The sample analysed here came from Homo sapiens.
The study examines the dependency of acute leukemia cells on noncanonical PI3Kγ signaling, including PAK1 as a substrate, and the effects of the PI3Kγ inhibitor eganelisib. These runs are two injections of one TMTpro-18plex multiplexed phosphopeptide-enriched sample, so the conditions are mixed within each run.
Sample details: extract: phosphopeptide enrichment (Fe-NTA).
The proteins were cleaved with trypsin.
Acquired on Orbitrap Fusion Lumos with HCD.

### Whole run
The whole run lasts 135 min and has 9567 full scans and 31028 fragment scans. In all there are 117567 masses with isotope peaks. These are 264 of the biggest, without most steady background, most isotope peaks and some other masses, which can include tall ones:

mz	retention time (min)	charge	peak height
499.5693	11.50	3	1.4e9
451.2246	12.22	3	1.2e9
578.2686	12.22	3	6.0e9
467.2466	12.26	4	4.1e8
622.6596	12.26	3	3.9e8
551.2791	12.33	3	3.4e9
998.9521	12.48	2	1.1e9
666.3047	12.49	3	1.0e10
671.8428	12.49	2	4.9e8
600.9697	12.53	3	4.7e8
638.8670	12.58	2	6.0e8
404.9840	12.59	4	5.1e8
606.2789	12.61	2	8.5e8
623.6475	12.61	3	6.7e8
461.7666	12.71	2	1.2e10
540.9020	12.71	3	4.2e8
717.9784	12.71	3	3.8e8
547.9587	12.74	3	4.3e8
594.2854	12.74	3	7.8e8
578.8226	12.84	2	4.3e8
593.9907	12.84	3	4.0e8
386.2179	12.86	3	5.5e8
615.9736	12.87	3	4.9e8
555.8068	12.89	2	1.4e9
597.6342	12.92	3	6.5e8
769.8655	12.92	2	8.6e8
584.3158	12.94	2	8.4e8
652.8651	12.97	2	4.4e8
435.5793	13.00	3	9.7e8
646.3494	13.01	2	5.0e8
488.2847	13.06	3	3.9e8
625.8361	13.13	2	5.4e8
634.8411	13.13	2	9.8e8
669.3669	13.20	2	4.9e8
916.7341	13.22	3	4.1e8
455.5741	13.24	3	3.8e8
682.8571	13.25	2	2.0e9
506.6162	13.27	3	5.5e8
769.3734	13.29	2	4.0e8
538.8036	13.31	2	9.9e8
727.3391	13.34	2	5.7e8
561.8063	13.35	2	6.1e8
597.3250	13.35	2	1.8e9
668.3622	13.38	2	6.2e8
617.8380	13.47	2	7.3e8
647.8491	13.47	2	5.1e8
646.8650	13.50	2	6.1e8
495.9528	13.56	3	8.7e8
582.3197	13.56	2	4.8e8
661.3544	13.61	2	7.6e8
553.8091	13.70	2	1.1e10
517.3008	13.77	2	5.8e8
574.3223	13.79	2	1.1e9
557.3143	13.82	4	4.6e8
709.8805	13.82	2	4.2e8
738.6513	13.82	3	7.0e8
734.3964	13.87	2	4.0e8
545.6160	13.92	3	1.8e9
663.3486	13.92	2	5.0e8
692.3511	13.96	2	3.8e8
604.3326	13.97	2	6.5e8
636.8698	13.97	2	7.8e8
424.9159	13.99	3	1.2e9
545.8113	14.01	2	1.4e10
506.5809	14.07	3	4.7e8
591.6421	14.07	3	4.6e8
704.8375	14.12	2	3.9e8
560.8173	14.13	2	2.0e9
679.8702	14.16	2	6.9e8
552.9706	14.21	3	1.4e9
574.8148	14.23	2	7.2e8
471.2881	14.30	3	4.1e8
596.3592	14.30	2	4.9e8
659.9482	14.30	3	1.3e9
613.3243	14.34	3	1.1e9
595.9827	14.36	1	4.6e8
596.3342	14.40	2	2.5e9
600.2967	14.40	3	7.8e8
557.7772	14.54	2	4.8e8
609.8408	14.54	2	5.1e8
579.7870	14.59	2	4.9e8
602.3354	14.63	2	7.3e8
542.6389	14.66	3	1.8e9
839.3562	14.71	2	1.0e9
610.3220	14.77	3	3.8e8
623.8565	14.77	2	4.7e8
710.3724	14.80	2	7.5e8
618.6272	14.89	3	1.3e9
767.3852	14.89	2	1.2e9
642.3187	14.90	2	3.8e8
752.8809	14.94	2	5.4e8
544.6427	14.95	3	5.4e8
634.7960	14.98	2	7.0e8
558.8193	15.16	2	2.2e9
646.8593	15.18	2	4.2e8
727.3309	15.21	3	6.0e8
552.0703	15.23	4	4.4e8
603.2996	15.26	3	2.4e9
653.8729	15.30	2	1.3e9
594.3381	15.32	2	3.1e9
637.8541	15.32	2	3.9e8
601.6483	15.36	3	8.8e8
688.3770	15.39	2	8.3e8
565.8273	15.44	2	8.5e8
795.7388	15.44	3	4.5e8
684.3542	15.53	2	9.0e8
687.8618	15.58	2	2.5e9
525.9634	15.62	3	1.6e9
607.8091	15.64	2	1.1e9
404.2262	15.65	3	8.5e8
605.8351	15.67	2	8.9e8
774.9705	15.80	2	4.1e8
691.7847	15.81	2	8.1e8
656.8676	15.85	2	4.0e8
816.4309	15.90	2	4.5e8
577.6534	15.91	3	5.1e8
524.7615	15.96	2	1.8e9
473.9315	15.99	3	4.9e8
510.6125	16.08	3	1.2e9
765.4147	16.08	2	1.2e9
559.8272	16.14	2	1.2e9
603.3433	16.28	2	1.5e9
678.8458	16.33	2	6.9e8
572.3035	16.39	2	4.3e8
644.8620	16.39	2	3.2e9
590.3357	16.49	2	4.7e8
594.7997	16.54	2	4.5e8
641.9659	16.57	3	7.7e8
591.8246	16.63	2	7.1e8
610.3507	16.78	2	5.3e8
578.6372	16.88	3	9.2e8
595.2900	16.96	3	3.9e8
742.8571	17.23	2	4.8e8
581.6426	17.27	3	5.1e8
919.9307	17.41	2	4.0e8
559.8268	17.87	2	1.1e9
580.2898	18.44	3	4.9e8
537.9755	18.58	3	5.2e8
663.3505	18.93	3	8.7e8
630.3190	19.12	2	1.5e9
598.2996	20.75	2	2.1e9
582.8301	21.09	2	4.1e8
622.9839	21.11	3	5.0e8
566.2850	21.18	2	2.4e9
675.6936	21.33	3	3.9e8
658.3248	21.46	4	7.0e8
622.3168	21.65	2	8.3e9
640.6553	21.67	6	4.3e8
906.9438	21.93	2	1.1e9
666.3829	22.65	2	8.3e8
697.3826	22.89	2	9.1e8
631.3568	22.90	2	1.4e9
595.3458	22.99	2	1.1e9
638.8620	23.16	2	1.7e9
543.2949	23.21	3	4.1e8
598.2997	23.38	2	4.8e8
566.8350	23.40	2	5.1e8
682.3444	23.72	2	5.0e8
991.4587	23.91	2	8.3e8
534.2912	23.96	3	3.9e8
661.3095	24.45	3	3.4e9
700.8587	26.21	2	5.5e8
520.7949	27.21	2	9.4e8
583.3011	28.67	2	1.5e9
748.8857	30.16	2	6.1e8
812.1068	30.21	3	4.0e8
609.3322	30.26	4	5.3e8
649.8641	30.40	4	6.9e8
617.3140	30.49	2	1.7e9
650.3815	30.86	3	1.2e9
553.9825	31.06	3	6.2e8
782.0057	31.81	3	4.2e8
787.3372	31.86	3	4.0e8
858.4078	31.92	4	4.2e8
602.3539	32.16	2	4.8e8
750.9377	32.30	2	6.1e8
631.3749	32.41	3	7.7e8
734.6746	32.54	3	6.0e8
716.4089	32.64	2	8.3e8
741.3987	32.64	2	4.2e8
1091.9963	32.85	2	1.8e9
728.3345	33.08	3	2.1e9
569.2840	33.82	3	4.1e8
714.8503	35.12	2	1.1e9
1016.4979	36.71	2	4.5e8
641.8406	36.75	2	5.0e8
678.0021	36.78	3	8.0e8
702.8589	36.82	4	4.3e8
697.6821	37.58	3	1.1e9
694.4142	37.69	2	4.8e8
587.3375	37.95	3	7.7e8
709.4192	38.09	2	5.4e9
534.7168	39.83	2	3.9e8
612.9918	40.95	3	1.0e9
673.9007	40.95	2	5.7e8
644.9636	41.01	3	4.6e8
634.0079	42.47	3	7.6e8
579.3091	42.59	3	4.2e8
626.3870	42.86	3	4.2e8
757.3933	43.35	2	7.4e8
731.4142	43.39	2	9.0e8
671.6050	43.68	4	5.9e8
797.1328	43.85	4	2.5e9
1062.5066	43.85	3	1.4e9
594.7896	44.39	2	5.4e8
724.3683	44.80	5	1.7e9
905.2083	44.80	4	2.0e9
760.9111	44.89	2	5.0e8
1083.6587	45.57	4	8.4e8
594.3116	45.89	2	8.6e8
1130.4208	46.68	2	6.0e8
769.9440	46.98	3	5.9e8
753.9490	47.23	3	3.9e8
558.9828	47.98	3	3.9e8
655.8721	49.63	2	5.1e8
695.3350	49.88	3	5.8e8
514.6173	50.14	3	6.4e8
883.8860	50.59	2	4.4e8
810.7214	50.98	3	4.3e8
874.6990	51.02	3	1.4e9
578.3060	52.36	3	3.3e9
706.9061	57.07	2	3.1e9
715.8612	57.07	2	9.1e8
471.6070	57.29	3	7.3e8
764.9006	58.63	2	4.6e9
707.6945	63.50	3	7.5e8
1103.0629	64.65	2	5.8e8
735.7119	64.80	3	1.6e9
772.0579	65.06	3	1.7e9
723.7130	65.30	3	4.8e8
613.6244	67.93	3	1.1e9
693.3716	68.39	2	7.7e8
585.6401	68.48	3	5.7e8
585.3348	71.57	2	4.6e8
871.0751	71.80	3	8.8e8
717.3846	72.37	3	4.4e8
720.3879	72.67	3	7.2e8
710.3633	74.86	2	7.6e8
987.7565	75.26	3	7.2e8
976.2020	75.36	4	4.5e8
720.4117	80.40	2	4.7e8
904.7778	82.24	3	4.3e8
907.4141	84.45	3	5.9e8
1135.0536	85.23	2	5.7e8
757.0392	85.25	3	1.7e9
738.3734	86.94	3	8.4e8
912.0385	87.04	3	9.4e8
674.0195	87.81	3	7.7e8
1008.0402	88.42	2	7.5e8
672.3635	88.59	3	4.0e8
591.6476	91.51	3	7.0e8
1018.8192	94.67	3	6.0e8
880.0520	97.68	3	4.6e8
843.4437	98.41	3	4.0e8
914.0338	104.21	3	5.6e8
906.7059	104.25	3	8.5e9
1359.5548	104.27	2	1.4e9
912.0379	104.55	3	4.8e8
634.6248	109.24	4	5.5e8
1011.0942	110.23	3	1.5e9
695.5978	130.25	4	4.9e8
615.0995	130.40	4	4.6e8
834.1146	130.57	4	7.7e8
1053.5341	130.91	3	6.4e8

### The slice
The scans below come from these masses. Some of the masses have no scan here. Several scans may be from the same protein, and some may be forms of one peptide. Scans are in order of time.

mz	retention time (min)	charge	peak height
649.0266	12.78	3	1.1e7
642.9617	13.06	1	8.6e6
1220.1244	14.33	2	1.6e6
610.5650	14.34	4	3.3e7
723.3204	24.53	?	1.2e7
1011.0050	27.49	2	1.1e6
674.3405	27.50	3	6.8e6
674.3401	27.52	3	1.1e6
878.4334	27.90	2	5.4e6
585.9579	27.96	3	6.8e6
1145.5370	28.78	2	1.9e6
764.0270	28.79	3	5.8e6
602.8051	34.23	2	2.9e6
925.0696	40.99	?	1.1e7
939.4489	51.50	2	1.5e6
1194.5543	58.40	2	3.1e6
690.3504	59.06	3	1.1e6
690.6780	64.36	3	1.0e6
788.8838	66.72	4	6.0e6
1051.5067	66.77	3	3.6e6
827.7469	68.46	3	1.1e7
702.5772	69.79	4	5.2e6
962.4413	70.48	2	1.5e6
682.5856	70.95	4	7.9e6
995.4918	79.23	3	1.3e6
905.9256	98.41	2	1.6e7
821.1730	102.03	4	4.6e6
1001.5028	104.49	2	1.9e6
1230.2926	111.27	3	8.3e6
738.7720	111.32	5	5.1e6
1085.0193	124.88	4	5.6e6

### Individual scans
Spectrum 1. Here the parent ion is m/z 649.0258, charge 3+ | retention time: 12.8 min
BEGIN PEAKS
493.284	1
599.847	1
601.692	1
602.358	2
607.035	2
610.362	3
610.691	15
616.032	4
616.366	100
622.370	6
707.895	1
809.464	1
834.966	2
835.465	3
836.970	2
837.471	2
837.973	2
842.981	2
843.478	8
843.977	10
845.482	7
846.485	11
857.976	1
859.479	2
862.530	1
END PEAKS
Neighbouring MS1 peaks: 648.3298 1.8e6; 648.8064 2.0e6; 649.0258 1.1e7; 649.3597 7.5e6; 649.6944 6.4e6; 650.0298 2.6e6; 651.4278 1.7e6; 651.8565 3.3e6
Assignment: [TMTpro]-S[Phospho]RGQNRPTNVK[TMTpro] (uncertain, 60%)
Interpreted peaks: [(493.284, "b6-H3PO4++"), (616.366, "prec-H3PO4+++"), (622.370, "y8-NH3++"), (862.530, "y5")]

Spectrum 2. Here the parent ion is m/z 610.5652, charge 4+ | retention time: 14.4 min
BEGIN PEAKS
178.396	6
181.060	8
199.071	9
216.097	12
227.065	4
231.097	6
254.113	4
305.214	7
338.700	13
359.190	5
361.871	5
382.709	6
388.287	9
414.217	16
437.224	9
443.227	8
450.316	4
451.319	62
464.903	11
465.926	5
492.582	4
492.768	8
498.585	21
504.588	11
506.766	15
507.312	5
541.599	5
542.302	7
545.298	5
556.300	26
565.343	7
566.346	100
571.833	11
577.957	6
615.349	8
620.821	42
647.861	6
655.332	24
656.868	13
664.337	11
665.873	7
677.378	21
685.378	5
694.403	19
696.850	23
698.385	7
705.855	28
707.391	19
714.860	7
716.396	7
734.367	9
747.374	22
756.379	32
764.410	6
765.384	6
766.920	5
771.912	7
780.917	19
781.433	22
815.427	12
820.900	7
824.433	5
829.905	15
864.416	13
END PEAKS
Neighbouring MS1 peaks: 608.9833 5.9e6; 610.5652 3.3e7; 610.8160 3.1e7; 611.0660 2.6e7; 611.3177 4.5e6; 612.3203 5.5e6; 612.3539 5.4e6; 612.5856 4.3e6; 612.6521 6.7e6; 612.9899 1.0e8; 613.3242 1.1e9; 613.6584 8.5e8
Assignment: [TMTpro]-RRS[Phospho]EVVESTTESQDK[TMTpro] (secure, 99%)
Interpreted peaks: [(216.097, "SQ internal"), (231.097, "TE internal"), (305.214, "tag ion"), (338.700, "y3-H2O++"), (382.709, "y4-NH3++"), (414.217, "b7+++"), (443.227, "b8+++"), (451.319, "y1"), (506.766, "b5++"), (507.312, "b6-H3PO4++"), (556.300, "b6++"), (566.346, "y2"), (571.833, "b7-H3PO4++"), (615.349, "b8-H3PO4++"), (620.821, "b7++"), (655.332, "b8-H2O++"), (664.337, "b8++"), (665.873, "b9-H3PO4++"), (677.378, "y3-NH3"), (694.403, "y3"), (705.855, "b9-H2O++"), (714.860, "b9++"), (716.396, "b10-H3PO4++"), (756.379, "b10-H2O++"), (764.410, "y4-NH3"), (765.384, "b10++"), (780.917, "b11-H3PO4++"), (781.433, "y4"), (820.900, "b11-H2O++"), (824.433, "b12-H3PO4++"), (829.905, "b11++"), (864.416, "b12-H2O++")]

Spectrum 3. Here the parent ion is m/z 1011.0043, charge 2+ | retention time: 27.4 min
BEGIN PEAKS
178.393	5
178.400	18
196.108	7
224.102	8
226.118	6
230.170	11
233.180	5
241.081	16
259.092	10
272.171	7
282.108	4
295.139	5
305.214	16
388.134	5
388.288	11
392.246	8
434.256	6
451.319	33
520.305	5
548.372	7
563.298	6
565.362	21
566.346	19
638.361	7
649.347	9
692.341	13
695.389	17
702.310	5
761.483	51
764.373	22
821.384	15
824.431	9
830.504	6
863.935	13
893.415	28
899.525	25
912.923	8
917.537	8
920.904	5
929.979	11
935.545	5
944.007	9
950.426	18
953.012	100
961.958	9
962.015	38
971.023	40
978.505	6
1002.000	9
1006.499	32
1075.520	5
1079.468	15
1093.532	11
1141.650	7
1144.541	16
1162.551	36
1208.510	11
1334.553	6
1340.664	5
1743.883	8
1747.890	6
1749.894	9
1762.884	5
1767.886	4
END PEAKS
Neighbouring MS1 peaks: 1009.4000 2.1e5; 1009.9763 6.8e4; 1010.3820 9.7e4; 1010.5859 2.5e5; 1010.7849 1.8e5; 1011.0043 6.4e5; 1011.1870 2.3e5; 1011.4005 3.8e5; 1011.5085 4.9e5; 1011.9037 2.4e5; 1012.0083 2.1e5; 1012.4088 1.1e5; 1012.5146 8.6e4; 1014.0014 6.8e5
Assignment: [TMTpro]-SQEDEISS[Phospho]PVNK[TMTpro] (secure, 98%)
Interpreted peaks: [(305.214, "tag ion"), (392.246, "b1"), (451.319, "y1"), (520.305, "b2"), (565.362, "y2"), (649.347, "b3"), (761.483, "y4"), (764.373, "b4"), (830.504, "y5-H3PO4"), (893.415, "b5"), (917.537, "y6-H3PO4"), (962.015, "prec-H3PO4++"), (978.505, "a6"), (1002.000, "prec-H2O++"), (1006.499, "b6"), (1075.520, "b7-H2O"), (1093.532, "b7"), (1162.551, "b8-H3PO4")]

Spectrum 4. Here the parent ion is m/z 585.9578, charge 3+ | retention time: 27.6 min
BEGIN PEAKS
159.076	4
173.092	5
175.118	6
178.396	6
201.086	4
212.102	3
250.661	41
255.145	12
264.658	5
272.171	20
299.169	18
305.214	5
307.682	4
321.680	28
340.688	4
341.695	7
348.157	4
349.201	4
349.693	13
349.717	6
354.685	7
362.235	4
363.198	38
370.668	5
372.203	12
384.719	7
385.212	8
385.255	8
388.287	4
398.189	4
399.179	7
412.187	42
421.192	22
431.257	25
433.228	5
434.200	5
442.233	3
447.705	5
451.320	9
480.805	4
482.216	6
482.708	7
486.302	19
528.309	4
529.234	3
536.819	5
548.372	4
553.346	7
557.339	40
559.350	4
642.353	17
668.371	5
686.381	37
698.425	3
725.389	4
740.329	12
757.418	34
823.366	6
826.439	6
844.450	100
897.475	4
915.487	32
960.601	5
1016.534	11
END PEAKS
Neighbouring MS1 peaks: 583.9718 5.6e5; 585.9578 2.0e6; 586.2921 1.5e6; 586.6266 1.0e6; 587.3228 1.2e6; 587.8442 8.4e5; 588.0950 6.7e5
Assignment: [TMTpro]-GS[Phospho]PNTASAEATLPR (secure, 99%)
Interpreted peaks: [(159.076, "AS internal"), (173.092, "TA internal"), (175.118, "y1"), (201.086, "AE internal"), (212.102, "PN internal"), (255.145, "y2-NH3"), (272.171, "y2"), (305.214, "tag ion"), (362.235, "b1"), (385.255, "y3"), (431.257, "b2-H3PO4"), (486.302, "y4"), (528.309, "b3-H3PO4"), (529.234, "b2"), (557.339, "y5"), (642.353, "b4-H3PO4"), (668.371, "y6-H2O"), (686.381, "y6"), (740.329, "b4"), (757.418, "y7"), (823.366, "b5-H2O"), (826.439, "y8-H2O"), (844.450, "y8"), (897.475, "y9-H2O"), (915.487, "y9"), (1016.534, "y10")]

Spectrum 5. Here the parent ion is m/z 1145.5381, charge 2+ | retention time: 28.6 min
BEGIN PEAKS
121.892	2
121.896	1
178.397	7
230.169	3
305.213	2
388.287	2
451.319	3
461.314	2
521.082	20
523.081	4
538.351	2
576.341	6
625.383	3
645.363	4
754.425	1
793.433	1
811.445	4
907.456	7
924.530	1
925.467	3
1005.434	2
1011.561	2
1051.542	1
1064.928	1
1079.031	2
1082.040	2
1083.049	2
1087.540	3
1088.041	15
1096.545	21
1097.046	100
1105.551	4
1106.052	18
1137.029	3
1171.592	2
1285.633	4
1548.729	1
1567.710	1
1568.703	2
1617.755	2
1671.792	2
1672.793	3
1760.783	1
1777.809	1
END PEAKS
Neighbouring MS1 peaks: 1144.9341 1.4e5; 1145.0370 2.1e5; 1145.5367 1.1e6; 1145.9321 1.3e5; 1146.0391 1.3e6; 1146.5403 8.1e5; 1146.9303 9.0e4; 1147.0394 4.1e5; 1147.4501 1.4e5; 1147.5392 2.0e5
Assignment: [TMTpro]-RDS[Phospho]FDNC[Carbamidomethyl]SLGESSK[TMTpro] (secure, 99%)
Interpreted peaks: [(305.213, "tag ion"), (451.319, "y1"), (461.314, "b1"), (538.351, "y2"), (576.341, "b2"), (625.383, "y3"), (645.363, "b3-H3PO4"), (754.425, "y4"), (793.433, "y5-H2O"), (811.445, "y5"), (907.456, "b5-H3PO4"), (924.530, "y6"), (1005.434, "b5"), (1011.561, "y7"), (1096.545, "prec-H3PO4++"), (1137.029, "prec-NH3++"), (1171.592, "y8"), (1285.633, "y9"), (1567.710, "b11-H3PO4"), (1568.703, "b11-H3PO4 isotope")]

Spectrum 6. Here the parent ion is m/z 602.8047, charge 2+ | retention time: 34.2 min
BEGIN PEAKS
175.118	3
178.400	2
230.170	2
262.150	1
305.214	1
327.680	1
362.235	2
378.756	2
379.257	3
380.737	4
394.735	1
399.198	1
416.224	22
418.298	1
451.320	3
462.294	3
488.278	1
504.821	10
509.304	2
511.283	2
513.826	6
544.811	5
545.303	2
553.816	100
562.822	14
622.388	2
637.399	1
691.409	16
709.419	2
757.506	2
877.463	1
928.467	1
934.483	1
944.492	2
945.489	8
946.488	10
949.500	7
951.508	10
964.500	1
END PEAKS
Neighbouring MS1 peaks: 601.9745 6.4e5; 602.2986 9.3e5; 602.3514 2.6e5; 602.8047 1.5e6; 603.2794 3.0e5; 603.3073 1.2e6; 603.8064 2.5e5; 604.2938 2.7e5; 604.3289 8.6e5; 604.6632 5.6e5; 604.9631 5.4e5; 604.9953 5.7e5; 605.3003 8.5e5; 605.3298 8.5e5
Assignment: [TMTpro]-GFLS[Phospho]PGSR (secure, 99%)
Interpreted peaks: [(175.118, "y1"), (262.150, "y2"), (305.214, "tag ion"), (362.235, "b1"), (399.198, "y4-NH3"), (416.224, "y4"), (509.304, "b2"), (553.816, "prec-H3PO4++"), (622.388, "b3"), (691.409, "b4-H3PO4")]

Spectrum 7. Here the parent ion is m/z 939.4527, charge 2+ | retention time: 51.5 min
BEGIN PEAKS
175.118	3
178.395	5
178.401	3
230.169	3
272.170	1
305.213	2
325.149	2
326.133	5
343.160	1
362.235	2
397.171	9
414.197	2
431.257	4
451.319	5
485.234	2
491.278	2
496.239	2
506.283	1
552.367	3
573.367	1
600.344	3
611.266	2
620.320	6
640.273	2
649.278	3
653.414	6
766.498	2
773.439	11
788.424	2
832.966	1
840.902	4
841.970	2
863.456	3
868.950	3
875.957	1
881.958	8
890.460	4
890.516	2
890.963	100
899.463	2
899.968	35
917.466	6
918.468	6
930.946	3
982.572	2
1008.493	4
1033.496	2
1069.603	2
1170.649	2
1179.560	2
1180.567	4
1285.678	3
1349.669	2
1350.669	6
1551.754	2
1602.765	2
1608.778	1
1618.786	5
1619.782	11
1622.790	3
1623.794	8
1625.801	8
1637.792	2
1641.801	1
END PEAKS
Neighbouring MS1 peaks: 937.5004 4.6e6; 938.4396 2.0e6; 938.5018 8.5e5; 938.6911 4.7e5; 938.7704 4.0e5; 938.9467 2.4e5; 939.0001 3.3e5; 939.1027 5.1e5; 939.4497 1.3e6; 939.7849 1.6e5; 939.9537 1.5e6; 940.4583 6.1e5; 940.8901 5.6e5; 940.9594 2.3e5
Assignment: [TMTpro]-GS[Phospho]GIFDESTPVQTR (probable, 90%)
Interpreted peaks: [(175.118, "y1"), (305.213, "tag ion"), (362.235, "b1"), (431.257, "b2-H3PO4"), (600.344, "y5"), (788.424, "y7"), (863.456, "b6-H3PO4"), (890.460, "prec-H3PO4++"), (899.463, "y8-H2O"), (917.466, "y8"), (918.468, "y8 isotope"), (1179.560, "y10"), (1180.567, "b9-H3PO4"), (1349.669, "y12")]

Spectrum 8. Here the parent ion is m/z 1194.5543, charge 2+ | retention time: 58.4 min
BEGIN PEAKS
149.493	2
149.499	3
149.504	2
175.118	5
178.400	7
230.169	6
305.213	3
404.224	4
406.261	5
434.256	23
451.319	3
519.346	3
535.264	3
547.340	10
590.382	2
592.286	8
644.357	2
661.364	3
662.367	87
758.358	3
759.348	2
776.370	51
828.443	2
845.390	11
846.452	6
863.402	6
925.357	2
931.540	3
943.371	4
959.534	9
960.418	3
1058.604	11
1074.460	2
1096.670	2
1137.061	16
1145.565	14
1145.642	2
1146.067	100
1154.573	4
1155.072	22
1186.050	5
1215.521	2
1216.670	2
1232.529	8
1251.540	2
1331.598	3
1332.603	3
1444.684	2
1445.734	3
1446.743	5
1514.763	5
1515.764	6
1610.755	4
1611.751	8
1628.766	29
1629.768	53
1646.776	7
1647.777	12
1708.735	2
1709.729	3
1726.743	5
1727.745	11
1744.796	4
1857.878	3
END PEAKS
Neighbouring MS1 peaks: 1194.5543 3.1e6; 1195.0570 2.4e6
Assignment: [TMTpro]-ELDPSLVSANDS[Phospho]PSGMQTR (secure, 99%)
Interpreted peaks: [(175.118, "y1"), (305.213, "tag ion"), (404.224, "y3"), (406.261, "a1"), (434.256, "b1"), (519.346, "a2"), (535.264, "y4"), (547.340, "b2"), (592.286, "y5"), (644.357, "b3-H2O"), (662.367, "b3"), (758.358, "y7-H2O"), (759.348, "y7-NH3"), (776.370, "y7"), (828.443, "b5-H2O"), (845.390, "y8-H3PO4"), (846.452, "b5"), (925.357, "y8-H2O"), (931.540, "a6"), (943.371, "y8"), (959.534, "b6"), (960.418, "y9-H3PO4"), (1058.604, "b7"), (1074.460, "y10-H3PO4"), (1145.565, "prec-H3PO4++"), (1145.642, "b8"), (1186.050, "prec-NH3++"), (1216.670, "b9"), (1232.529, "y12-H3PO4"), (1331.598, "y13-H3PO4"), (1332.603, "y13-H3PO4 isotope"), (1444.684, "y14-H3PO4"), (1445.734, "b11"), (1446.743, "b11 isotope"), (1514.763, "b12-H3PO4"), (1515.764, "b12-H3PO4 isotope"), (1628.766, "y16-H3PO4"), (1629.768, "y16-H3PO4 isotope"), (1708.735, "y16-H2O"), (1709.729, "y16-NH3"), (1726.743, "y16")]

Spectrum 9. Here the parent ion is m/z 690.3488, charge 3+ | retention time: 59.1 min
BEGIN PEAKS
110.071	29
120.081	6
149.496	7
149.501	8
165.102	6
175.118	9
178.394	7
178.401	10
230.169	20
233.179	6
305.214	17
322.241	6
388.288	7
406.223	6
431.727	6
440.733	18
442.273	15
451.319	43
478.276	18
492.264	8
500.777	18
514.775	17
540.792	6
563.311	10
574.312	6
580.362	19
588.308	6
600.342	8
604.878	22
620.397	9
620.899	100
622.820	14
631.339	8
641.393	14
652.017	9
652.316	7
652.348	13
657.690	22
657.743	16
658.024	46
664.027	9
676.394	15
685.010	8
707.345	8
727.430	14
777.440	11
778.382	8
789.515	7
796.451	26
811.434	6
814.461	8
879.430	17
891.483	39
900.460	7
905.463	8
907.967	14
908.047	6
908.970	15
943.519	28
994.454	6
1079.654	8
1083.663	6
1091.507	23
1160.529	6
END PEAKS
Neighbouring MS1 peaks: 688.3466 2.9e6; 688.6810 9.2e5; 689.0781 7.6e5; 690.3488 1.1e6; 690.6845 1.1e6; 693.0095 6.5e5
Assignment: [TMTpro]-NGSLTNHFS[Phospho]FEK[TMTpro] (secure, 99%)
Interpreted peaks: [(110.071, "imm H"), (120.081, "imm F"), (305.214, "tag ion"), (451.319, "y1"), (514.775, "b7++"), (540.792, "y6-H3PO4++"), (563.311, "b3"), (580.362, "y2"), (588.308, "b8++"), (622.820, "b9-H3PO4++"), (657.690, "prec-H3PO4+++"), (658.024, "prec-H3PO4+++ isotope"), (676.394, "b4"), (727.430, "y3"), (777.440, "b5"), (796.451, "y4-H3PO4"), (891.483, "b6"), (943.519, "y5-H3PO4")]

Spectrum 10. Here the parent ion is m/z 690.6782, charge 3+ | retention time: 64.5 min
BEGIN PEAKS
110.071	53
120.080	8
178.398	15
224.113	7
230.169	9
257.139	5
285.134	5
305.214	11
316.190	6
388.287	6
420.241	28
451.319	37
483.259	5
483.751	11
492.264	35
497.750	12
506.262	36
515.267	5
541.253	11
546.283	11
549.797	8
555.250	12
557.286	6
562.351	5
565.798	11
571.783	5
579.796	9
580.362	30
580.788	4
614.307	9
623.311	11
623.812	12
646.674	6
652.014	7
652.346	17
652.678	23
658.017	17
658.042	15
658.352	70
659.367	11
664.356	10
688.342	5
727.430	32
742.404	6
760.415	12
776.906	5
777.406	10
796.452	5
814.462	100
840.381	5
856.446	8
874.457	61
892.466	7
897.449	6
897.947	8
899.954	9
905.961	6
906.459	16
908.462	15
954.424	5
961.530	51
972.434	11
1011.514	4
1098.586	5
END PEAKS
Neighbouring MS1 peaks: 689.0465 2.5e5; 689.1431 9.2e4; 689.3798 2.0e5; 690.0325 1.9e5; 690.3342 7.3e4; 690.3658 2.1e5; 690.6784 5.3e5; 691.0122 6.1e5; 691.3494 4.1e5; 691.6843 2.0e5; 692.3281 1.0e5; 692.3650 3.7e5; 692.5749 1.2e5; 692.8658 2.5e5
Relative to scan 9, the neutral mass is about 0.99 Da heavier. Recurring here: that scan's y1, y2 and y3.
Assignment: [TMTpro]-N[Deamidated]GS[Phospho]LTNHFSFEK[TMTpro] (probable, 85%)
Interpreted peaks: [(110.071, "imm H"), (120.080, "imm F"), (257.139, "HF-CO internal"), (285.134, "HF internal"), (305.214, "tag ion"), (420.241, "b1"), (451.319, "y1"), (506.262, "b7-H3PO4++"), (546.283, "b3-H3PO4"), (549.797, "y6++"), (555.250, "b7++"), (562.351, "y2-H2O"), (579.796, "b8-H3PO4++"), (580.362, "y2"), (623.311, "b9-H3PO4++"), (623.812, "b9-H3PO4++ isotope"), (658.017, "prec-H3PO4+++"), (659.367, "b4-H3PO4"), (727.430, "y3"), (760.415, "b5-H3PO4"), (776.906, "y11-H3PO4++"), (777.406, "y11-H3PO4++ isotope"), (796.452, "y4-H2O"), (814.462, "y4"), (840.381, "b5-H2O"), (874.457, "b6-H3PO4"), (954.424, "b6-H2O"), (961.530, "y5"), (972.434, "b6"), (1011.514, "b7-H3PO4"), (1098.586, "y6")]

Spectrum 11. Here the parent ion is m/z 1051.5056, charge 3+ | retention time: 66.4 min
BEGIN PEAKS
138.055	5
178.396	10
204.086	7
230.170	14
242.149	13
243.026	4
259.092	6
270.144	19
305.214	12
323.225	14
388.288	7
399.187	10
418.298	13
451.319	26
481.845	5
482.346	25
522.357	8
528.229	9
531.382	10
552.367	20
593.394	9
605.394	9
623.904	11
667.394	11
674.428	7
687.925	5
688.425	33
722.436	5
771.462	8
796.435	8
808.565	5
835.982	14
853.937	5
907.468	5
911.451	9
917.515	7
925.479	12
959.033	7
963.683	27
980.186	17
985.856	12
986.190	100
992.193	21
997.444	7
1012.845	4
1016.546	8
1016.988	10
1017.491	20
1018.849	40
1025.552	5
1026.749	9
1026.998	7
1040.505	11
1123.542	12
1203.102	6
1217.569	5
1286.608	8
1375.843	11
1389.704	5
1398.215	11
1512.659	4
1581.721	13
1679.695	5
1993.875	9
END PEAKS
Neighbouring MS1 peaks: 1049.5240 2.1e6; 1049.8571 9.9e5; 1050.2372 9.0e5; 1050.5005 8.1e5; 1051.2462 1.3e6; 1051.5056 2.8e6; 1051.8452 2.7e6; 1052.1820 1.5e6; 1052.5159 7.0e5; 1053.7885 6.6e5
Assignment: [TMTpro]-LLK[TMTpro]PGEEPS[Phospho]EYT[Phospho]DEEDTK[TMTpro] (secure, 99%)
Interpreted peaks: [(259.092, "EE internal"), (305.214, "tag ion"), (418.298, "b1"), (451.319, "y1"), (482.346, "b3++"), (522.357, "b4-NH3++"), (531.382, "b2"), (552.367, "y2"), (623.904, "b6++"), (667.394, "y3"), (688.425, "b7++"), (771.462, "b9-H3PO4++"), (796.435, "y4"), (835.982, "b10-H3PO4++"), (907.468, "y5-H2O"), (917.515, "b11-H3PO4++"), (925.479, "y5"), (963.683, "b3"), (1018.849, "prec-H3PO4+++"), (1040.505, "y6"), (1123.542, "y7-H3PO4"), (1286.608, "y8-H3PO4"), (1375.843, "b7"), (1679.695, "y11-H3PO4")]

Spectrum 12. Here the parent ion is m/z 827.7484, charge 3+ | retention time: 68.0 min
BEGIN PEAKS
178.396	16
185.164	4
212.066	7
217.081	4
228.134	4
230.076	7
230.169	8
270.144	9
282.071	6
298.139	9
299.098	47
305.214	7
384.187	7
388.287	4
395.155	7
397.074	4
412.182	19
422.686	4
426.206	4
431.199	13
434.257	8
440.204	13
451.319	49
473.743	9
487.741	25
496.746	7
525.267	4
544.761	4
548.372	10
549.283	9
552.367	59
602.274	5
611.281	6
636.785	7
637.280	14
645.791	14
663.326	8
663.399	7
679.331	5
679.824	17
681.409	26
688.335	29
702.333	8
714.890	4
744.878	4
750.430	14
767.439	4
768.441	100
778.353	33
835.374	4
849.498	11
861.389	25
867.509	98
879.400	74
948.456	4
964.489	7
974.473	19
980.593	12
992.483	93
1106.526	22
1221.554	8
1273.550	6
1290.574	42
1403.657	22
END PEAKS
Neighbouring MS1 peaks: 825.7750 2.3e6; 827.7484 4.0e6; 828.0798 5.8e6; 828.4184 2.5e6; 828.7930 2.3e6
Assignment: [TMTpro]-EDNDTINDS[Phospho]LIVSETK[TMTpro] (secure, 99%)
Interpreted peaks: [(217.081, "DT internal"), (228.134, "IN internal"), (230.076, "DN internal"), (305.214, "tag ion"), (397.074, "NDS[Phospho] internal"), (434.257, "b1"), (451.319, "y1"), (549.283, "b2"), (552.367, "y2"), (663.326, "b3"), (663.399, "y3-H2O"), (681.409, "y3"), (750.430, "y4-H2O"), (768.441, "y4"), (778.353, "b4"), (849.498, "y5-H2O"), (861.389, "b5-H2O"), (867.509, "y5"), (879.400, "b5"), (964.489, "a6"), (974.473, "b6-H2O"), (980.593, "y6"), (992.483, "b6"), (1106.526, "b7"), (1221.554, "b8"), (1290.574, "b9-H3PO4"), (1403.657, "b10-H3PO4")]

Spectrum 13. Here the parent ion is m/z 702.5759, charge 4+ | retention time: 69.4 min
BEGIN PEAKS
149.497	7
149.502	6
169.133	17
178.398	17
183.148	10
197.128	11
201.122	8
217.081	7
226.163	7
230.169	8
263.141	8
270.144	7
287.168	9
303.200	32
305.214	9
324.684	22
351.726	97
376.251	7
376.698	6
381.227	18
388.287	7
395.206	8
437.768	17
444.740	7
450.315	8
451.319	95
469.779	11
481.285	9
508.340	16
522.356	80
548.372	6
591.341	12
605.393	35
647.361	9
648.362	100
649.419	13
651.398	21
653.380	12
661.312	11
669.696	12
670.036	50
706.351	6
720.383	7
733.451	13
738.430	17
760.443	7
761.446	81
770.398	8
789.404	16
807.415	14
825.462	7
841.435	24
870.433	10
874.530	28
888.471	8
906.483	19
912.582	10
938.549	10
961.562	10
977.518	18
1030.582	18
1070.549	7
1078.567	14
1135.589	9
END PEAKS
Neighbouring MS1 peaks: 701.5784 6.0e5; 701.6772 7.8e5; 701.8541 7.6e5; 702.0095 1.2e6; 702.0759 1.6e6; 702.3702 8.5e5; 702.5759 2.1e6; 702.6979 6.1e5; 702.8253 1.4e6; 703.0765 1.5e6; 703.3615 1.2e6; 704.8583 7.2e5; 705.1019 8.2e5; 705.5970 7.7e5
Assignment: [TMTpro]-ASQGLLSS[Phospho]IENS[Phospho]ESDSSEAK[TMTpro] (uncertain, 40%); or [TMTpro]-ASQGLLSS[Phospho]IENSES[Phospho]DSSEAK[TMTpro] (outside chance, 25%); or [TMTpro]-ASQGLLSSIENS[Phospho]ES[Phospho]DSSEAK[TMTpro] (outside chance, 25%)
Interpreted peaks (top candidate): [(226.163, "y1++"), (305.214, "tag ion"), (376.251, "b1"), (451.319, "y1"), (522.356, "y2"), (591.341, "b3"), (648.362, "b4"), (651.398, "y3"), (733.451, "a5"), (738.430, "y4"), (761.446, "b5"), (825.462, "y5"), (874.530, "b6"), (961.562, "b7"), (1030.582, "b8-H3PO4")]

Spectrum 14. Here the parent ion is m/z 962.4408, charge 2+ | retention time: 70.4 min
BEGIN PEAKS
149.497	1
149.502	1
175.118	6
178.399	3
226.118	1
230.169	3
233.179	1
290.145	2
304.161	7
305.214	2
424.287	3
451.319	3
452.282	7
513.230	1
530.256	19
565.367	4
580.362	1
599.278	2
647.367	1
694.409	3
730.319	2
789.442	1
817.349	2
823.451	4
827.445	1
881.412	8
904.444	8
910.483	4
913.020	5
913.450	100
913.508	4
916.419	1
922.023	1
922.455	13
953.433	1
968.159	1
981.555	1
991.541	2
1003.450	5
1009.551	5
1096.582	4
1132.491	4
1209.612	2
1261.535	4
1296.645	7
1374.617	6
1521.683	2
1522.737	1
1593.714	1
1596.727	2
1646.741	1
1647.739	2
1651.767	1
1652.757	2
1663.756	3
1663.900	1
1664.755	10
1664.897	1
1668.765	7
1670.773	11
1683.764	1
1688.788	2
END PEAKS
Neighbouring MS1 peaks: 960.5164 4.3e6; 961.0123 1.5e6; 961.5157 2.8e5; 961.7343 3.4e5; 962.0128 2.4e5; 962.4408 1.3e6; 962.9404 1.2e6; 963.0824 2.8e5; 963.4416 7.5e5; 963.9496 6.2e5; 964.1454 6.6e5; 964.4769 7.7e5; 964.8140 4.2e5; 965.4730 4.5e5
Assignment: [TMTpro]-FLEESVSMS[Phospho]PEER (secure, 99%)
Interpreted peaks: [(175.118, "y1"), (304.161, "y2"), (305.214, "tag ion"), (424.287, "a1"), (452.282, "b1"), (513.230, "y4-NH3"), (530.256, "y4"), (565.367, "b2"), (599.278, "y5-H3PO4"), (694.409, "b3"), (730.319, "y6-H3PO4"), (817.349, "y7-H3PO4"), (823.451, "b4"), (910.483, "b5"), (913.450, "prec-H3PO4++"), (916.419, "y8-H3PO4"), (953.433, "prec-H2O++"), (981.555, "a6"), (991.541, "b6-H2O"), (1003.450, "y9-H3PO4"), (1009.551, "b6"), (1096.582, "b7"), (1132.491, "y10-H3PO4"), (1209.612, "b8-H2O"), (1261.535, "y11-H3PO4"), (1296.645, "b9-H3PO4"), (1374.617, "y12-H3PO4"), (1522.737, "b11-H3PO4")]

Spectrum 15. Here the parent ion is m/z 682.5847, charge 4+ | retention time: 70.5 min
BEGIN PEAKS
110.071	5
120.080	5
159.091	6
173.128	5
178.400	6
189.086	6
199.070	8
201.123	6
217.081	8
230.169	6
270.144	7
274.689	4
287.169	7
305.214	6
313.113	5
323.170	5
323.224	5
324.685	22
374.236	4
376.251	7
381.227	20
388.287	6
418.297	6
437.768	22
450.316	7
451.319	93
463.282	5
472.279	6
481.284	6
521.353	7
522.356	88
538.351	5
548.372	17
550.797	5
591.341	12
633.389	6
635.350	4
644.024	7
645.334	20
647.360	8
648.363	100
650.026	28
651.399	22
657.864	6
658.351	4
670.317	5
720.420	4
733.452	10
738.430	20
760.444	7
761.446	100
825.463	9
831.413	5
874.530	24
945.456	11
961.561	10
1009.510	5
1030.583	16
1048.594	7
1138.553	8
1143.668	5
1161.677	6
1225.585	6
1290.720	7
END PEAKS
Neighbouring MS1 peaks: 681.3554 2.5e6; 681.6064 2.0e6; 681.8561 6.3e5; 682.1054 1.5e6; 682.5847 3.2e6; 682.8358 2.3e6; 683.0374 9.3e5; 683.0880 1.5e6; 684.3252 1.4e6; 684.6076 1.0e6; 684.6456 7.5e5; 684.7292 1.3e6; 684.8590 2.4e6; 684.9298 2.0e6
Assignment: [TMTpro]-ASQGLLSSIENSES[Phospho]DSSEAK[TMTpro] (favoured, 70%); or [TMTpro]-ASQGLLSSIENS[Phospho]ESDSSEAK[TMTpro] (outside chance, 20%); or [TMTpro]-ASQGLLSSIENSESDS[Phospho]SEAK[TMTpro] (outside chance, 5%)
Interpreted peaks (top candidate): [(173.128, "LS-CO internal"), (189.086, "SE-CO internal"), (199.070, "SE-H2O internal"), (201.123, "LS internal"), (217.081, "SE internal"), (305.214, "tag ion"), (376.251, "b1"), (451.319, "y1"), (463.282, "b2"), (522.356, "y2"), (591.341, "b3"), (633.389, "y3-H2O"), (648.363, "b4"), (651.399, "y3"), (670.317, "y10-H3PO4++"), (720.420, "y4-H2O"), (733.452, "a5"), (738.430, "y4"), (761.446, "b5"), (825.463, "y5"), (874.530, "b6"), (961.561, "b7"), (1009.510, "y7-H3PO4"), (1030.583, "b8-H2O"), (1048.594, "b8"), (1138.553, "y8-H3PO4"), (1143.668, "b9-H2O"), (1161.677, "b9"), (1225.585, "y9-H3PO4"), (1290.720, "b10")]

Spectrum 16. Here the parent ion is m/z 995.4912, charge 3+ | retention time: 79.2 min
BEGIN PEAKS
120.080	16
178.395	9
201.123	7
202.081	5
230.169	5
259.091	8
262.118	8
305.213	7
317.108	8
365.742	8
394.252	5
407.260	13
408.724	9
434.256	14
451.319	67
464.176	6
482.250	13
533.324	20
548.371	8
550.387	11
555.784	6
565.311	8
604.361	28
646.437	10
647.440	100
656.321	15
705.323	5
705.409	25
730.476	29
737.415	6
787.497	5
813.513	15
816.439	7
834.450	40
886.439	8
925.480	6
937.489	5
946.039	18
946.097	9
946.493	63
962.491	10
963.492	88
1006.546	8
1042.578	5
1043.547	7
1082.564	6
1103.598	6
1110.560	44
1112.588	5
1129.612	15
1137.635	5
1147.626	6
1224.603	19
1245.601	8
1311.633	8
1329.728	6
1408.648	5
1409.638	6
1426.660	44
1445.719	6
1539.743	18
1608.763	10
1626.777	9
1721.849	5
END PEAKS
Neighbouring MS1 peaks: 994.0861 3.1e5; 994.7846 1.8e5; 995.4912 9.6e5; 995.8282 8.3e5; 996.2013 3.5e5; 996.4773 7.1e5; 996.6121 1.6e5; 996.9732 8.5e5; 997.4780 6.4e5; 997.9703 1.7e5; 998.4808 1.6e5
Assignment: [TMTpro]-EVATEEFNSDISLSDNTT[Phospho]PVK[TMTpro] (secure, 99%)
Interpreted peaks: [(120.080, "imm F"), (201.123, "IS internal"), (202.081, "NS internal"), (259.091, "EE internal"), (262.118, "FN internal"), (305.213, "tag ion"), (317.108, "NSD internal"), (365.742, "y4-H3PO4++"), (434.256, "b1"), (451.319, "y1"), (464.176, "FNSD internal"), (533.324, "b2"), (550.387, "y2"), (604.361, "b3"), (647.440, "y3"), (705.409, "b4"), (730.476, "y4-H3PO4"), (816.439, "b5-H2O"), (834.450, "b5"), (962.491, "y15-H3PO4++"), (963.492, "b6"), (1043.547, "y6"), (1082.564, "a7"), (1110.560, "b7"), (1147.626, "y8-H3PO4"), (1224.603, "b8"), (1245.601, "y8"), (1311.633, "b9"), (1408.648, "b10-H2O"), (1409.638, "b10-NH3"), (1426.660, "b10"), (1445.719, "y10"), (1539.743, "b11"), (1608.763, "b12-H2O"), (1626.777, "b12"), (1721.849, "b13-H2O")]

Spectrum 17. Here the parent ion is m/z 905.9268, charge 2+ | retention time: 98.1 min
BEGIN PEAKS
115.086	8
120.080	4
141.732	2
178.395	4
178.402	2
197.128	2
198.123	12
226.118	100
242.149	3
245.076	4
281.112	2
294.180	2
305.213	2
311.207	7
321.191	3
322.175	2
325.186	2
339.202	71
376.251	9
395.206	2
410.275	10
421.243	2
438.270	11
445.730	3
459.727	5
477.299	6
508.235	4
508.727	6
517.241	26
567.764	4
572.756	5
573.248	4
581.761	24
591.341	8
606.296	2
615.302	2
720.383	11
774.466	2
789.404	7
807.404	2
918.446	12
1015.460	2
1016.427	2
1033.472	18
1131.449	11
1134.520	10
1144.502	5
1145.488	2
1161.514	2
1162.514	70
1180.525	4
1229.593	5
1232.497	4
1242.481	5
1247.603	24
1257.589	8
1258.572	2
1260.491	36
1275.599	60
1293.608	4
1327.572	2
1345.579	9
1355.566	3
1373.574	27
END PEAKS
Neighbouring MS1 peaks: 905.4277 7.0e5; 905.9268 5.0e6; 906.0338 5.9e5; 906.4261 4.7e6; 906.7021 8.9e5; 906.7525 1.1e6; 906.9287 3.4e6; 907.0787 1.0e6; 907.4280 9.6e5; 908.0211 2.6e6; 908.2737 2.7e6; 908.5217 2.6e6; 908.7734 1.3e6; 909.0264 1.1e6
Assignment: no confident match

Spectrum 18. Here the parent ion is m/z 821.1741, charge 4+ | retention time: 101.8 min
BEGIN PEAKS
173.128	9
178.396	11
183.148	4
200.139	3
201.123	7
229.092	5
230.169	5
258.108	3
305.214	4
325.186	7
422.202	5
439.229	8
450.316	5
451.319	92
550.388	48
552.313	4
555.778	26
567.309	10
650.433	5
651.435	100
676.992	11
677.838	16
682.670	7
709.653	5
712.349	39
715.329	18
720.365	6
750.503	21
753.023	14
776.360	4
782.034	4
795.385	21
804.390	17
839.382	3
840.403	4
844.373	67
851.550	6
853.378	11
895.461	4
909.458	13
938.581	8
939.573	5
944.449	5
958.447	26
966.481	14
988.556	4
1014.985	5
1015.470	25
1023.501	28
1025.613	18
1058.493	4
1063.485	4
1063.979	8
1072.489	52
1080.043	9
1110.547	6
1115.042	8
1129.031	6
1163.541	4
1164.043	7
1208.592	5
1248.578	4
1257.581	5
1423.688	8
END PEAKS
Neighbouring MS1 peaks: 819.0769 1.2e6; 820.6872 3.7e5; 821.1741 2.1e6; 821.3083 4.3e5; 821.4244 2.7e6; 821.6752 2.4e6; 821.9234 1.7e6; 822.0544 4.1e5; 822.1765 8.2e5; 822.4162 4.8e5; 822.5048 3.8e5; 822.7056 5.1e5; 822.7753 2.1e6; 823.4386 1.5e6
Assignment: [TMTpro]-FDGSENRPFS[Phospho]PSPLNNISSTVTVK[TMTpro] (secure, 98%)
Interpreted peaks: [(173.128, "IS-CO internal"), (201.123, "IS internal"), (229.092, "NN internal"), (305.214, "tag ion"), (325.186, "PLN internal"), (439.229, "PLNN internal"), (451.319, "y1"), (550.388, "y2"), (552.313, "PLNNI internal"), (555.778, "b7++"), (567.309, "b2"), (651.435, "y3"), (677.838, "b9++"), (712.349, "b10-H3PO4++"), (750.503, "y4"), (804.390, "b12-H3PO4++"), (840.403, "b5"), (844.373, "b12-H2O++"), (851.550, "y5"), (853.378, "b12++"), (909.458, "b14-H3PO4++"), (938.581, "y6"), (958.447, "b14++"), (966.481, "b15-H3PO4++"), (1015.470, "b15++"), (1023.501, "b16-H3PO4++"), (1025.613, "y7"), (1063.485, "b16-H2O++"), (1063.979, "b16-NH3++"), (1072.489, "b16++"), (1080.043, "b17-H3PO4++"), (1110.547, "b7"), (1129.031, "b17++"), (1163.541, "b18-H2O++"), (1164.043, "b18-NH3++"), (1257.581, "b20-H2O++"), (1423.688, "b10-H3PO4")]

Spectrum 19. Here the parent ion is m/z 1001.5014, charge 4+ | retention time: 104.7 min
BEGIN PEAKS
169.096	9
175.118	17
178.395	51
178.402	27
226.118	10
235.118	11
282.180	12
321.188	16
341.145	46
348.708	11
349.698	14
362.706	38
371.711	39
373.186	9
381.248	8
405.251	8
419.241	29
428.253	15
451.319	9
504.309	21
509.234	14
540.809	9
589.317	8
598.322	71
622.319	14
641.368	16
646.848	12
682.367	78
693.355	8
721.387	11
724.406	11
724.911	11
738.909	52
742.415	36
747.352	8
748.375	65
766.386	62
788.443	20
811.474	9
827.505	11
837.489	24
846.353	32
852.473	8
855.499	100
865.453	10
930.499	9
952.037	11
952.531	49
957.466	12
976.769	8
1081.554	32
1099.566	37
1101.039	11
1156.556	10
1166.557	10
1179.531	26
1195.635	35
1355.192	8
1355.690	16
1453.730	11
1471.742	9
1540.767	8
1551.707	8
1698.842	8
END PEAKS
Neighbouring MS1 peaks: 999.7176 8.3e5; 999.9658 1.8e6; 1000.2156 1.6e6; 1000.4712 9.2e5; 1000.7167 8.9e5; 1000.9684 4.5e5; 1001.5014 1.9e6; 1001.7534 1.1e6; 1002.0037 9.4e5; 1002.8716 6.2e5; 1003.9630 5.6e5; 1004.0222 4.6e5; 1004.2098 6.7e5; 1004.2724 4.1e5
Assignment: [TMTpro]-AQHTLPQDPAIVQSSLGSASASPFQPHVPYS[Phospho]PFR at M+1 (probable, 90%); or [TMTpro]-AQHTLPQDPAIVQSSLGSASAS[Phospho]PFQPHVPYSPFR at M+1 (outside chance, 10%)
Interpreted peaks (top candidate): [(169.096, "PA internal"), (175.118, "y1"), (226.118, "PQ internal"), (235.118, "PH internal"), (282.180, "PAI internal"), (321.188, "b3++"), (341.145, "PQD internal"), (362.706, "b4-H2O++"), (371.711, "b4++"), (373.186, "PFQ internal"), (381.248, "PAIV internal"), (419.241, "y3"), (428.253, "b5++"), (504.309, "b2"), (509.234, "PQDPA internal"), (540.809, "b7++"), (589.317, "b8-H2O++"), (598.322, "b8++"), (622.319, "PQDPAI internal"), (641.368, "b3"), (646.848, "b9++"), (682.367, "b10++"), (724.406, "b4-H2O"), (738.909, "b11++"), (742.415, "b4"), (748.375, "y6-H3PO4"), (788.443, "b12++"), (827.505, "a5"), (837.489, "b5-H2O"), (846.353, "y6"), (852.473, "b13++"), (855.499, "b5"), (930.499, "b15-H2O++"), (957.466, "y18-H3PO4++"), (1081.554, "y9-H3PO4"), (1101.039, "y21-H3PO4++"), (1179.531, "y9"), (1195.635, "b8"), (1355.192, "y26-H3PO4++"), (1355.690, "y26-H3PO4++ isotope"), (1453.730, "y12-H3PO4"), (1540.767, "y13-H3PO4"), (1551.707, "y12"), (1698.842, "y15-H3PO4")]

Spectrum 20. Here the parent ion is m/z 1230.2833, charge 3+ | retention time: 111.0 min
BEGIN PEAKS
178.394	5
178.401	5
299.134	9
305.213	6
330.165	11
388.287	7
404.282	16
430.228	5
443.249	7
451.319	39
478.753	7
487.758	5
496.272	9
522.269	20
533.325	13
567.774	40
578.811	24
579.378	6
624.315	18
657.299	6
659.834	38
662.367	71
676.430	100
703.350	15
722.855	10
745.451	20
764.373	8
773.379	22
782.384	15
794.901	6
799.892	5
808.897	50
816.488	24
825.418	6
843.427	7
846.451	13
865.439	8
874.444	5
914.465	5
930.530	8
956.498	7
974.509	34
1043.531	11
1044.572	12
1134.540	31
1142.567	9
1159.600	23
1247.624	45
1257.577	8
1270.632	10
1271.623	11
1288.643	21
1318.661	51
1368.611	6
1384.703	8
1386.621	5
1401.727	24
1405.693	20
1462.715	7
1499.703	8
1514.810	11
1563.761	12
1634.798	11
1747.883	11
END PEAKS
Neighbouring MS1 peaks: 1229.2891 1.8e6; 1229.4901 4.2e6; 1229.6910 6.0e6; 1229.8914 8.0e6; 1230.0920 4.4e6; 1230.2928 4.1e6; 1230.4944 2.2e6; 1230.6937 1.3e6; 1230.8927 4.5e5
Assignment: [TMTpro]-VEEPSQC[Carbamidomethyl]LASGTAISELIIEDNNAS[Phospho]PQK[TMTpro] (secure, 99%)
Interpreted peaks: [(305.213, "tag ion"), (330.165, "ISE internal"), (404.282, "b1"), (443.249, "ISEL internal"), (451.319, "y1"), (533.325, "b2"), (579.378, "y2"), (657.299, "PSQC[Carbamidomethyl]LA internal"), (662.367, "b3"), (676.430, "y3"), (745.451, "y4-H3PO4"), (816.488, "y5-H3PO4"), (825.418, "y4-H2O"), (843.427, "y4"), (846.451, "b5"), (914.465, "y5"), (930.530, "y6-H3PO4"), (956.498, "b6-H2O"), (974.509, "b6"), (1044.572, "y7-H3PO4"), (1134.540, "b7"), (1159.600, "y8-H3PO4"), (1247.624, "b8"), (1257.577, "y8"), (1288.643, "y9-H3PO4"), (1318.661, "b9"), (1368.611, "y9-H2O"), (1386.621, "y9"), (1401.727, "y10-H3PO4"), (1405.693, "b10"), (1462.715, "b11"), (1499.703, "y10"), (1514.810, "y11-H3PO4"), (1563.761, "b12"), (1634.798, "b13"), (1747.883, "b14")]

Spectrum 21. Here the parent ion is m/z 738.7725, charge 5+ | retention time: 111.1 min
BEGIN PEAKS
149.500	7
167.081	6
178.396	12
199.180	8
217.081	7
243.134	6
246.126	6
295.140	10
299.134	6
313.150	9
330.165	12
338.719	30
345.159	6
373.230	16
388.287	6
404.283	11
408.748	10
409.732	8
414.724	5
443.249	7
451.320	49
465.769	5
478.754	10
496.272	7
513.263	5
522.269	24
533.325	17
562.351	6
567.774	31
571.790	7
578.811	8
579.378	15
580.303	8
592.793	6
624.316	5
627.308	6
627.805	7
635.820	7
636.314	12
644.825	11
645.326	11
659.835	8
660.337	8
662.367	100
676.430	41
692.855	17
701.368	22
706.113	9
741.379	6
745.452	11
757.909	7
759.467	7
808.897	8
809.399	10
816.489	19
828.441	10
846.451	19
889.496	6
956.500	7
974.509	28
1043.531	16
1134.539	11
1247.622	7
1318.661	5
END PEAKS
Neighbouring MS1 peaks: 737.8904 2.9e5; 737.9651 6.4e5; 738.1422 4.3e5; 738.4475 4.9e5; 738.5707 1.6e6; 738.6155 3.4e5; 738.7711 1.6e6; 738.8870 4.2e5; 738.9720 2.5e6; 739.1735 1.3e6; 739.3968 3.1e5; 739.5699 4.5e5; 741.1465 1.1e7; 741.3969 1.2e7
Assignment: [TMTpro]-VEEPSQC[Carbamidomethyl]LASGTAISELIIEDNNAS[Phospho]PQK[TMTpro] at M+1 (secure, 99%)
Interpreted peaks: [(217.081, "SE internal"), (243.134, "EL internal"), (295.140, "PSQ-H2O internal"), (313.150, "PSQ internal"), (330.165, "ISE internal"), (338.719, "y3++"), (345.159, "C[Carbamidomethyl]LA internal"), (373.230, "y4-H3PO4++"), (404.283, "b1"), (408.748, "y5-H3PO4++"), (443.249, "ISEL internal"), (451.320, "y1"), (465.769, "y6-H3PO4++"), (533.325, "b2"), (562.351, "y2-NH3"), (579.378, "y2"), (580.303, "y8-H3PO4++"), (644.825, "y9-H3PO4++"), (645.326, "y9-H3PO4++ isotope"), (662.367, "b3"), (676.430, "y3"), (701.368, "y10-H3PO4++"), (745.452, "y4-H3PO4"), (757.909, "y11-H3PO4++"), (816.489, "y5-H3PO4"), (828.441, "b5-H2O"), (846.451, "b5"), (956.500, "b6-H2O"), (974.509, "b6"), (1134.539, "b7"), (1247.622, "b8"), (1318.661, "b9")]

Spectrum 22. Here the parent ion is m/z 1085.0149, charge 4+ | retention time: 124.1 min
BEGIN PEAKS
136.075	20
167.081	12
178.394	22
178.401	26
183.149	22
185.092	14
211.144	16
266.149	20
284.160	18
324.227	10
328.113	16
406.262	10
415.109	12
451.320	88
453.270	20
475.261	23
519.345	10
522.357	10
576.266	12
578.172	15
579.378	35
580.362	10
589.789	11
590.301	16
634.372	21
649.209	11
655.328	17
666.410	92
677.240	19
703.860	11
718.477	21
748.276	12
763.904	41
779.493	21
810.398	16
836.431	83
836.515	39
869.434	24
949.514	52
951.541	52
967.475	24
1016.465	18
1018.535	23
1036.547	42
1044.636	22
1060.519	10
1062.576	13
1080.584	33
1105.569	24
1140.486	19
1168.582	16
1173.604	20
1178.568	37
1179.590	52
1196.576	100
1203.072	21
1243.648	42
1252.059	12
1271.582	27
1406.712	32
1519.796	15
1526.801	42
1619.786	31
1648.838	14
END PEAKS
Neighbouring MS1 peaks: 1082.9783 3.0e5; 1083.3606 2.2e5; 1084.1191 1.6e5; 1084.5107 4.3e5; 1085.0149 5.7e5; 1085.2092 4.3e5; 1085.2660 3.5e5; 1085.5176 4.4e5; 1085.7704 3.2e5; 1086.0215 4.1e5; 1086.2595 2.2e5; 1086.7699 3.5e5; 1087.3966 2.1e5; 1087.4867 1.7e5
Assignment: [TMTpro]-QDES[Phospho]NTVIC[Carbamidomethyl]QDSTVTSDLLQVPDDLPNVC[Carbamidomethyl]EEK[TMTpro] (uncertain, 55%); or [TMTpro]-QDESNT[Phospho]VIC[Carbamidomethyl]QDSTVTSDLLQVPDDLPNVC[Carbamidomethyl]EEK[TMTpro] (outside chance, 5%)
Interpreted peaks (top candidate): [(451.320, "y1"), (580.362, "y2"), (590.301, "y7++"), (810.398, "y11++"), (869.434, "y4"), (1060.519, "prec-H3PO4++++"), (1140.486, "b7-H2O"), (1173.604, "b8-H3PO4"), (1179.590, "y7"), (1271.582, "b8"), (1619.786, "y11")]

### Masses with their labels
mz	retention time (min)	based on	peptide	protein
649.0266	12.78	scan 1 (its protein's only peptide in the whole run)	[TMTpro]-S[Phospho]RGQNRPTNVK[TMTpro] (uncertain)	LSM14B, if the peptide is right (rests on one peptide)
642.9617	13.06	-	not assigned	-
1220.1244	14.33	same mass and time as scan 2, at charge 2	[TMTpro]-RRS[Phospho]EVVESTTESQDK[TMTpro]	RIF1
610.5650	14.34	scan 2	[TMTpro]-RRS[Phospho]EVVESTTESQDK[TMTpro]	RIF1
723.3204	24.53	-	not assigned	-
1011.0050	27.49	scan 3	[TMTpro]-SQEDEISS[Phospho]PVNK[TMTpro]	RIF1
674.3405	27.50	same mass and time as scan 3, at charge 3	[TMTpro]-SQEDEISS[Phospho]PVNK[TMTpro]	RIF1
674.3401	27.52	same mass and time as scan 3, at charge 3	[TMTpro]-SQEDEISS[Phospho]PVNK[TMTpro]	RIF1
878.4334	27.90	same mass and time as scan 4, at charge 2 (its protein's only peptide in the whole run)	[TMTpro]-GS[Phospho]PNTASAEATLPR	BRAT1 (rests on one peptide)
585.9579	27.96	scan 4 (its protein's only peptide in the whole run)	[TMTpro]-GS[Phospho]PNTASAEATLPR	BRAT1 (rests on one peptide)
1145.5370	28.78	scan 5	[TMTpro]-RDS[Phospho]FDNC[Carbamidomethyl]SLGESSK[TMTpro]	RIF1
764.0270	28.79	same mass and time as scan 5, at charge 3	[TMTpro]-RDS[Phospho]FDNC[Carbamidomethyl]SLGESSK[TMTpro]	RIF1
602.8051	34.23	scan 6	[TMTpro]-GFLS[Phospho]PGSR	RIF1
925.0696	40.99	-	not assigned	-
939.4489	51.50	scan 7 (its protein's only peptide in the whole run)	[TMTpro]-GS[Phospho]GIFDESTPVQTR	JPT2 (rests on one peptide)
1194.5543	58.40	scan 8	[TMTpro]-ELDPSLVSANDS[Phospho]PSGMQTR	RIF1
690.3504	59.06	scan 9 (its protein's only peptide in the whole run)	[TMTpro]-NGSLTNHFS[Phospho]FEK[TMTpro]	GART (rests on one peptide)
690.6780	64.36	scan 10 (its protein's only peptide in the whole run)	[TMTpro]-N[Deamidated]GS[Phospho]LTNHFSFEK[TMTpro]	GART (rests on one peptide)
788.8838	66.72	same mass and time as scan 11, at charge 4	[TMTpro]-LLK[TMTpro]PGEEPS[Phospho]EYT[Phospho]DEEDTK[TMTpro]	PGRMC2
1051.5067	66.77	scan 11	[TMTpro]-LLK[TMTpro]PGEEPS[Phospho]EYT[Phospho]DEEDTK[TMTpro]	PGRMC2
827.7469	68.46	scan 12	[TMTpro]-EDNDTINDS[Phospho]LIVSETK[TMTpro]	RIF1
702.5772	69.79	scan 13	[TMTpro]-ASQGLLSS[Phospho]IENS[Phospho]ESDSSEAK[TMTpro] (site uncertain)	RIF1
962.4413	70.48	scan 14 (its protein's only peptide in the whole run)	[TMTpro]-FLEESVSMS[Phospho]PEER	UCHL3 (rests on one peptide)
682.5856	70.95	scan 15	[TMTpro]-ASQGLLSSIENSES[Phospho]DSSEAK[TMTpro] (site uncertain)	RIF1
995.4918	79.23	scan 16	[TMTpro]-EVATEEFNSDISLSDNTT[Phospho]PVK[TMTpro]	RIF1
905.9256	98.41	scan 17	not assigned	-
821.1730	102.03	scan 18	[TMTpro]-FDGSENRPFS[Phospho]PSPLNNISSTVTVK[TMTpro]	RIF1
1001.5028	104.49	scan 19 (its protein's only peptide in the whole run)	[TMTpro]-AQHTLPQDPAIVQSSLGSASASPFQPHVPYS[Phospho]PFR at M+1 (site uncertain)	LSM14B (rests on one peptide)
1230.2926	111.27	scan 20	[TMTpro]-VEEPSQC[Carbamidomethyl]LASGTAISELIIEDNNAS[Phospho]PQK[TMTpro]	RIF1
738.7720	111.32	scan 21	[TMTpro]-VEEPSQC[Carbamidomethyl]LASGTAISELIIEDNNAS[Phospho]PQK[TMTpro] at M+1	RIF1
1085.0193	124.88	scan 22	[TMTpro]-QDES[Phospho]NTVIC[Carbamidomethyl]QDSTVTSDLLQVPDDLPNVC[Carbamidomethyl]EEK[TMTpro] (uncertain)	RIF1, if the peptide is right

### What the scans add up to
- Scans 2, 3, 5, 6, 8, 12, 13, 15, 16, 18, 20 and 21: 10 peptides of Telomere-associated protein RIF1 (RIF1, Q5UIP0). These scans cover residues 1227-1250, 1420-1434, 1541-1560, 1686-1699, 1802-1817, 1963-1983, 2120-2147, 2150-2168, 2189-2200 and 2257-2264 of its 2472 residues. Scan 22 may belong here too.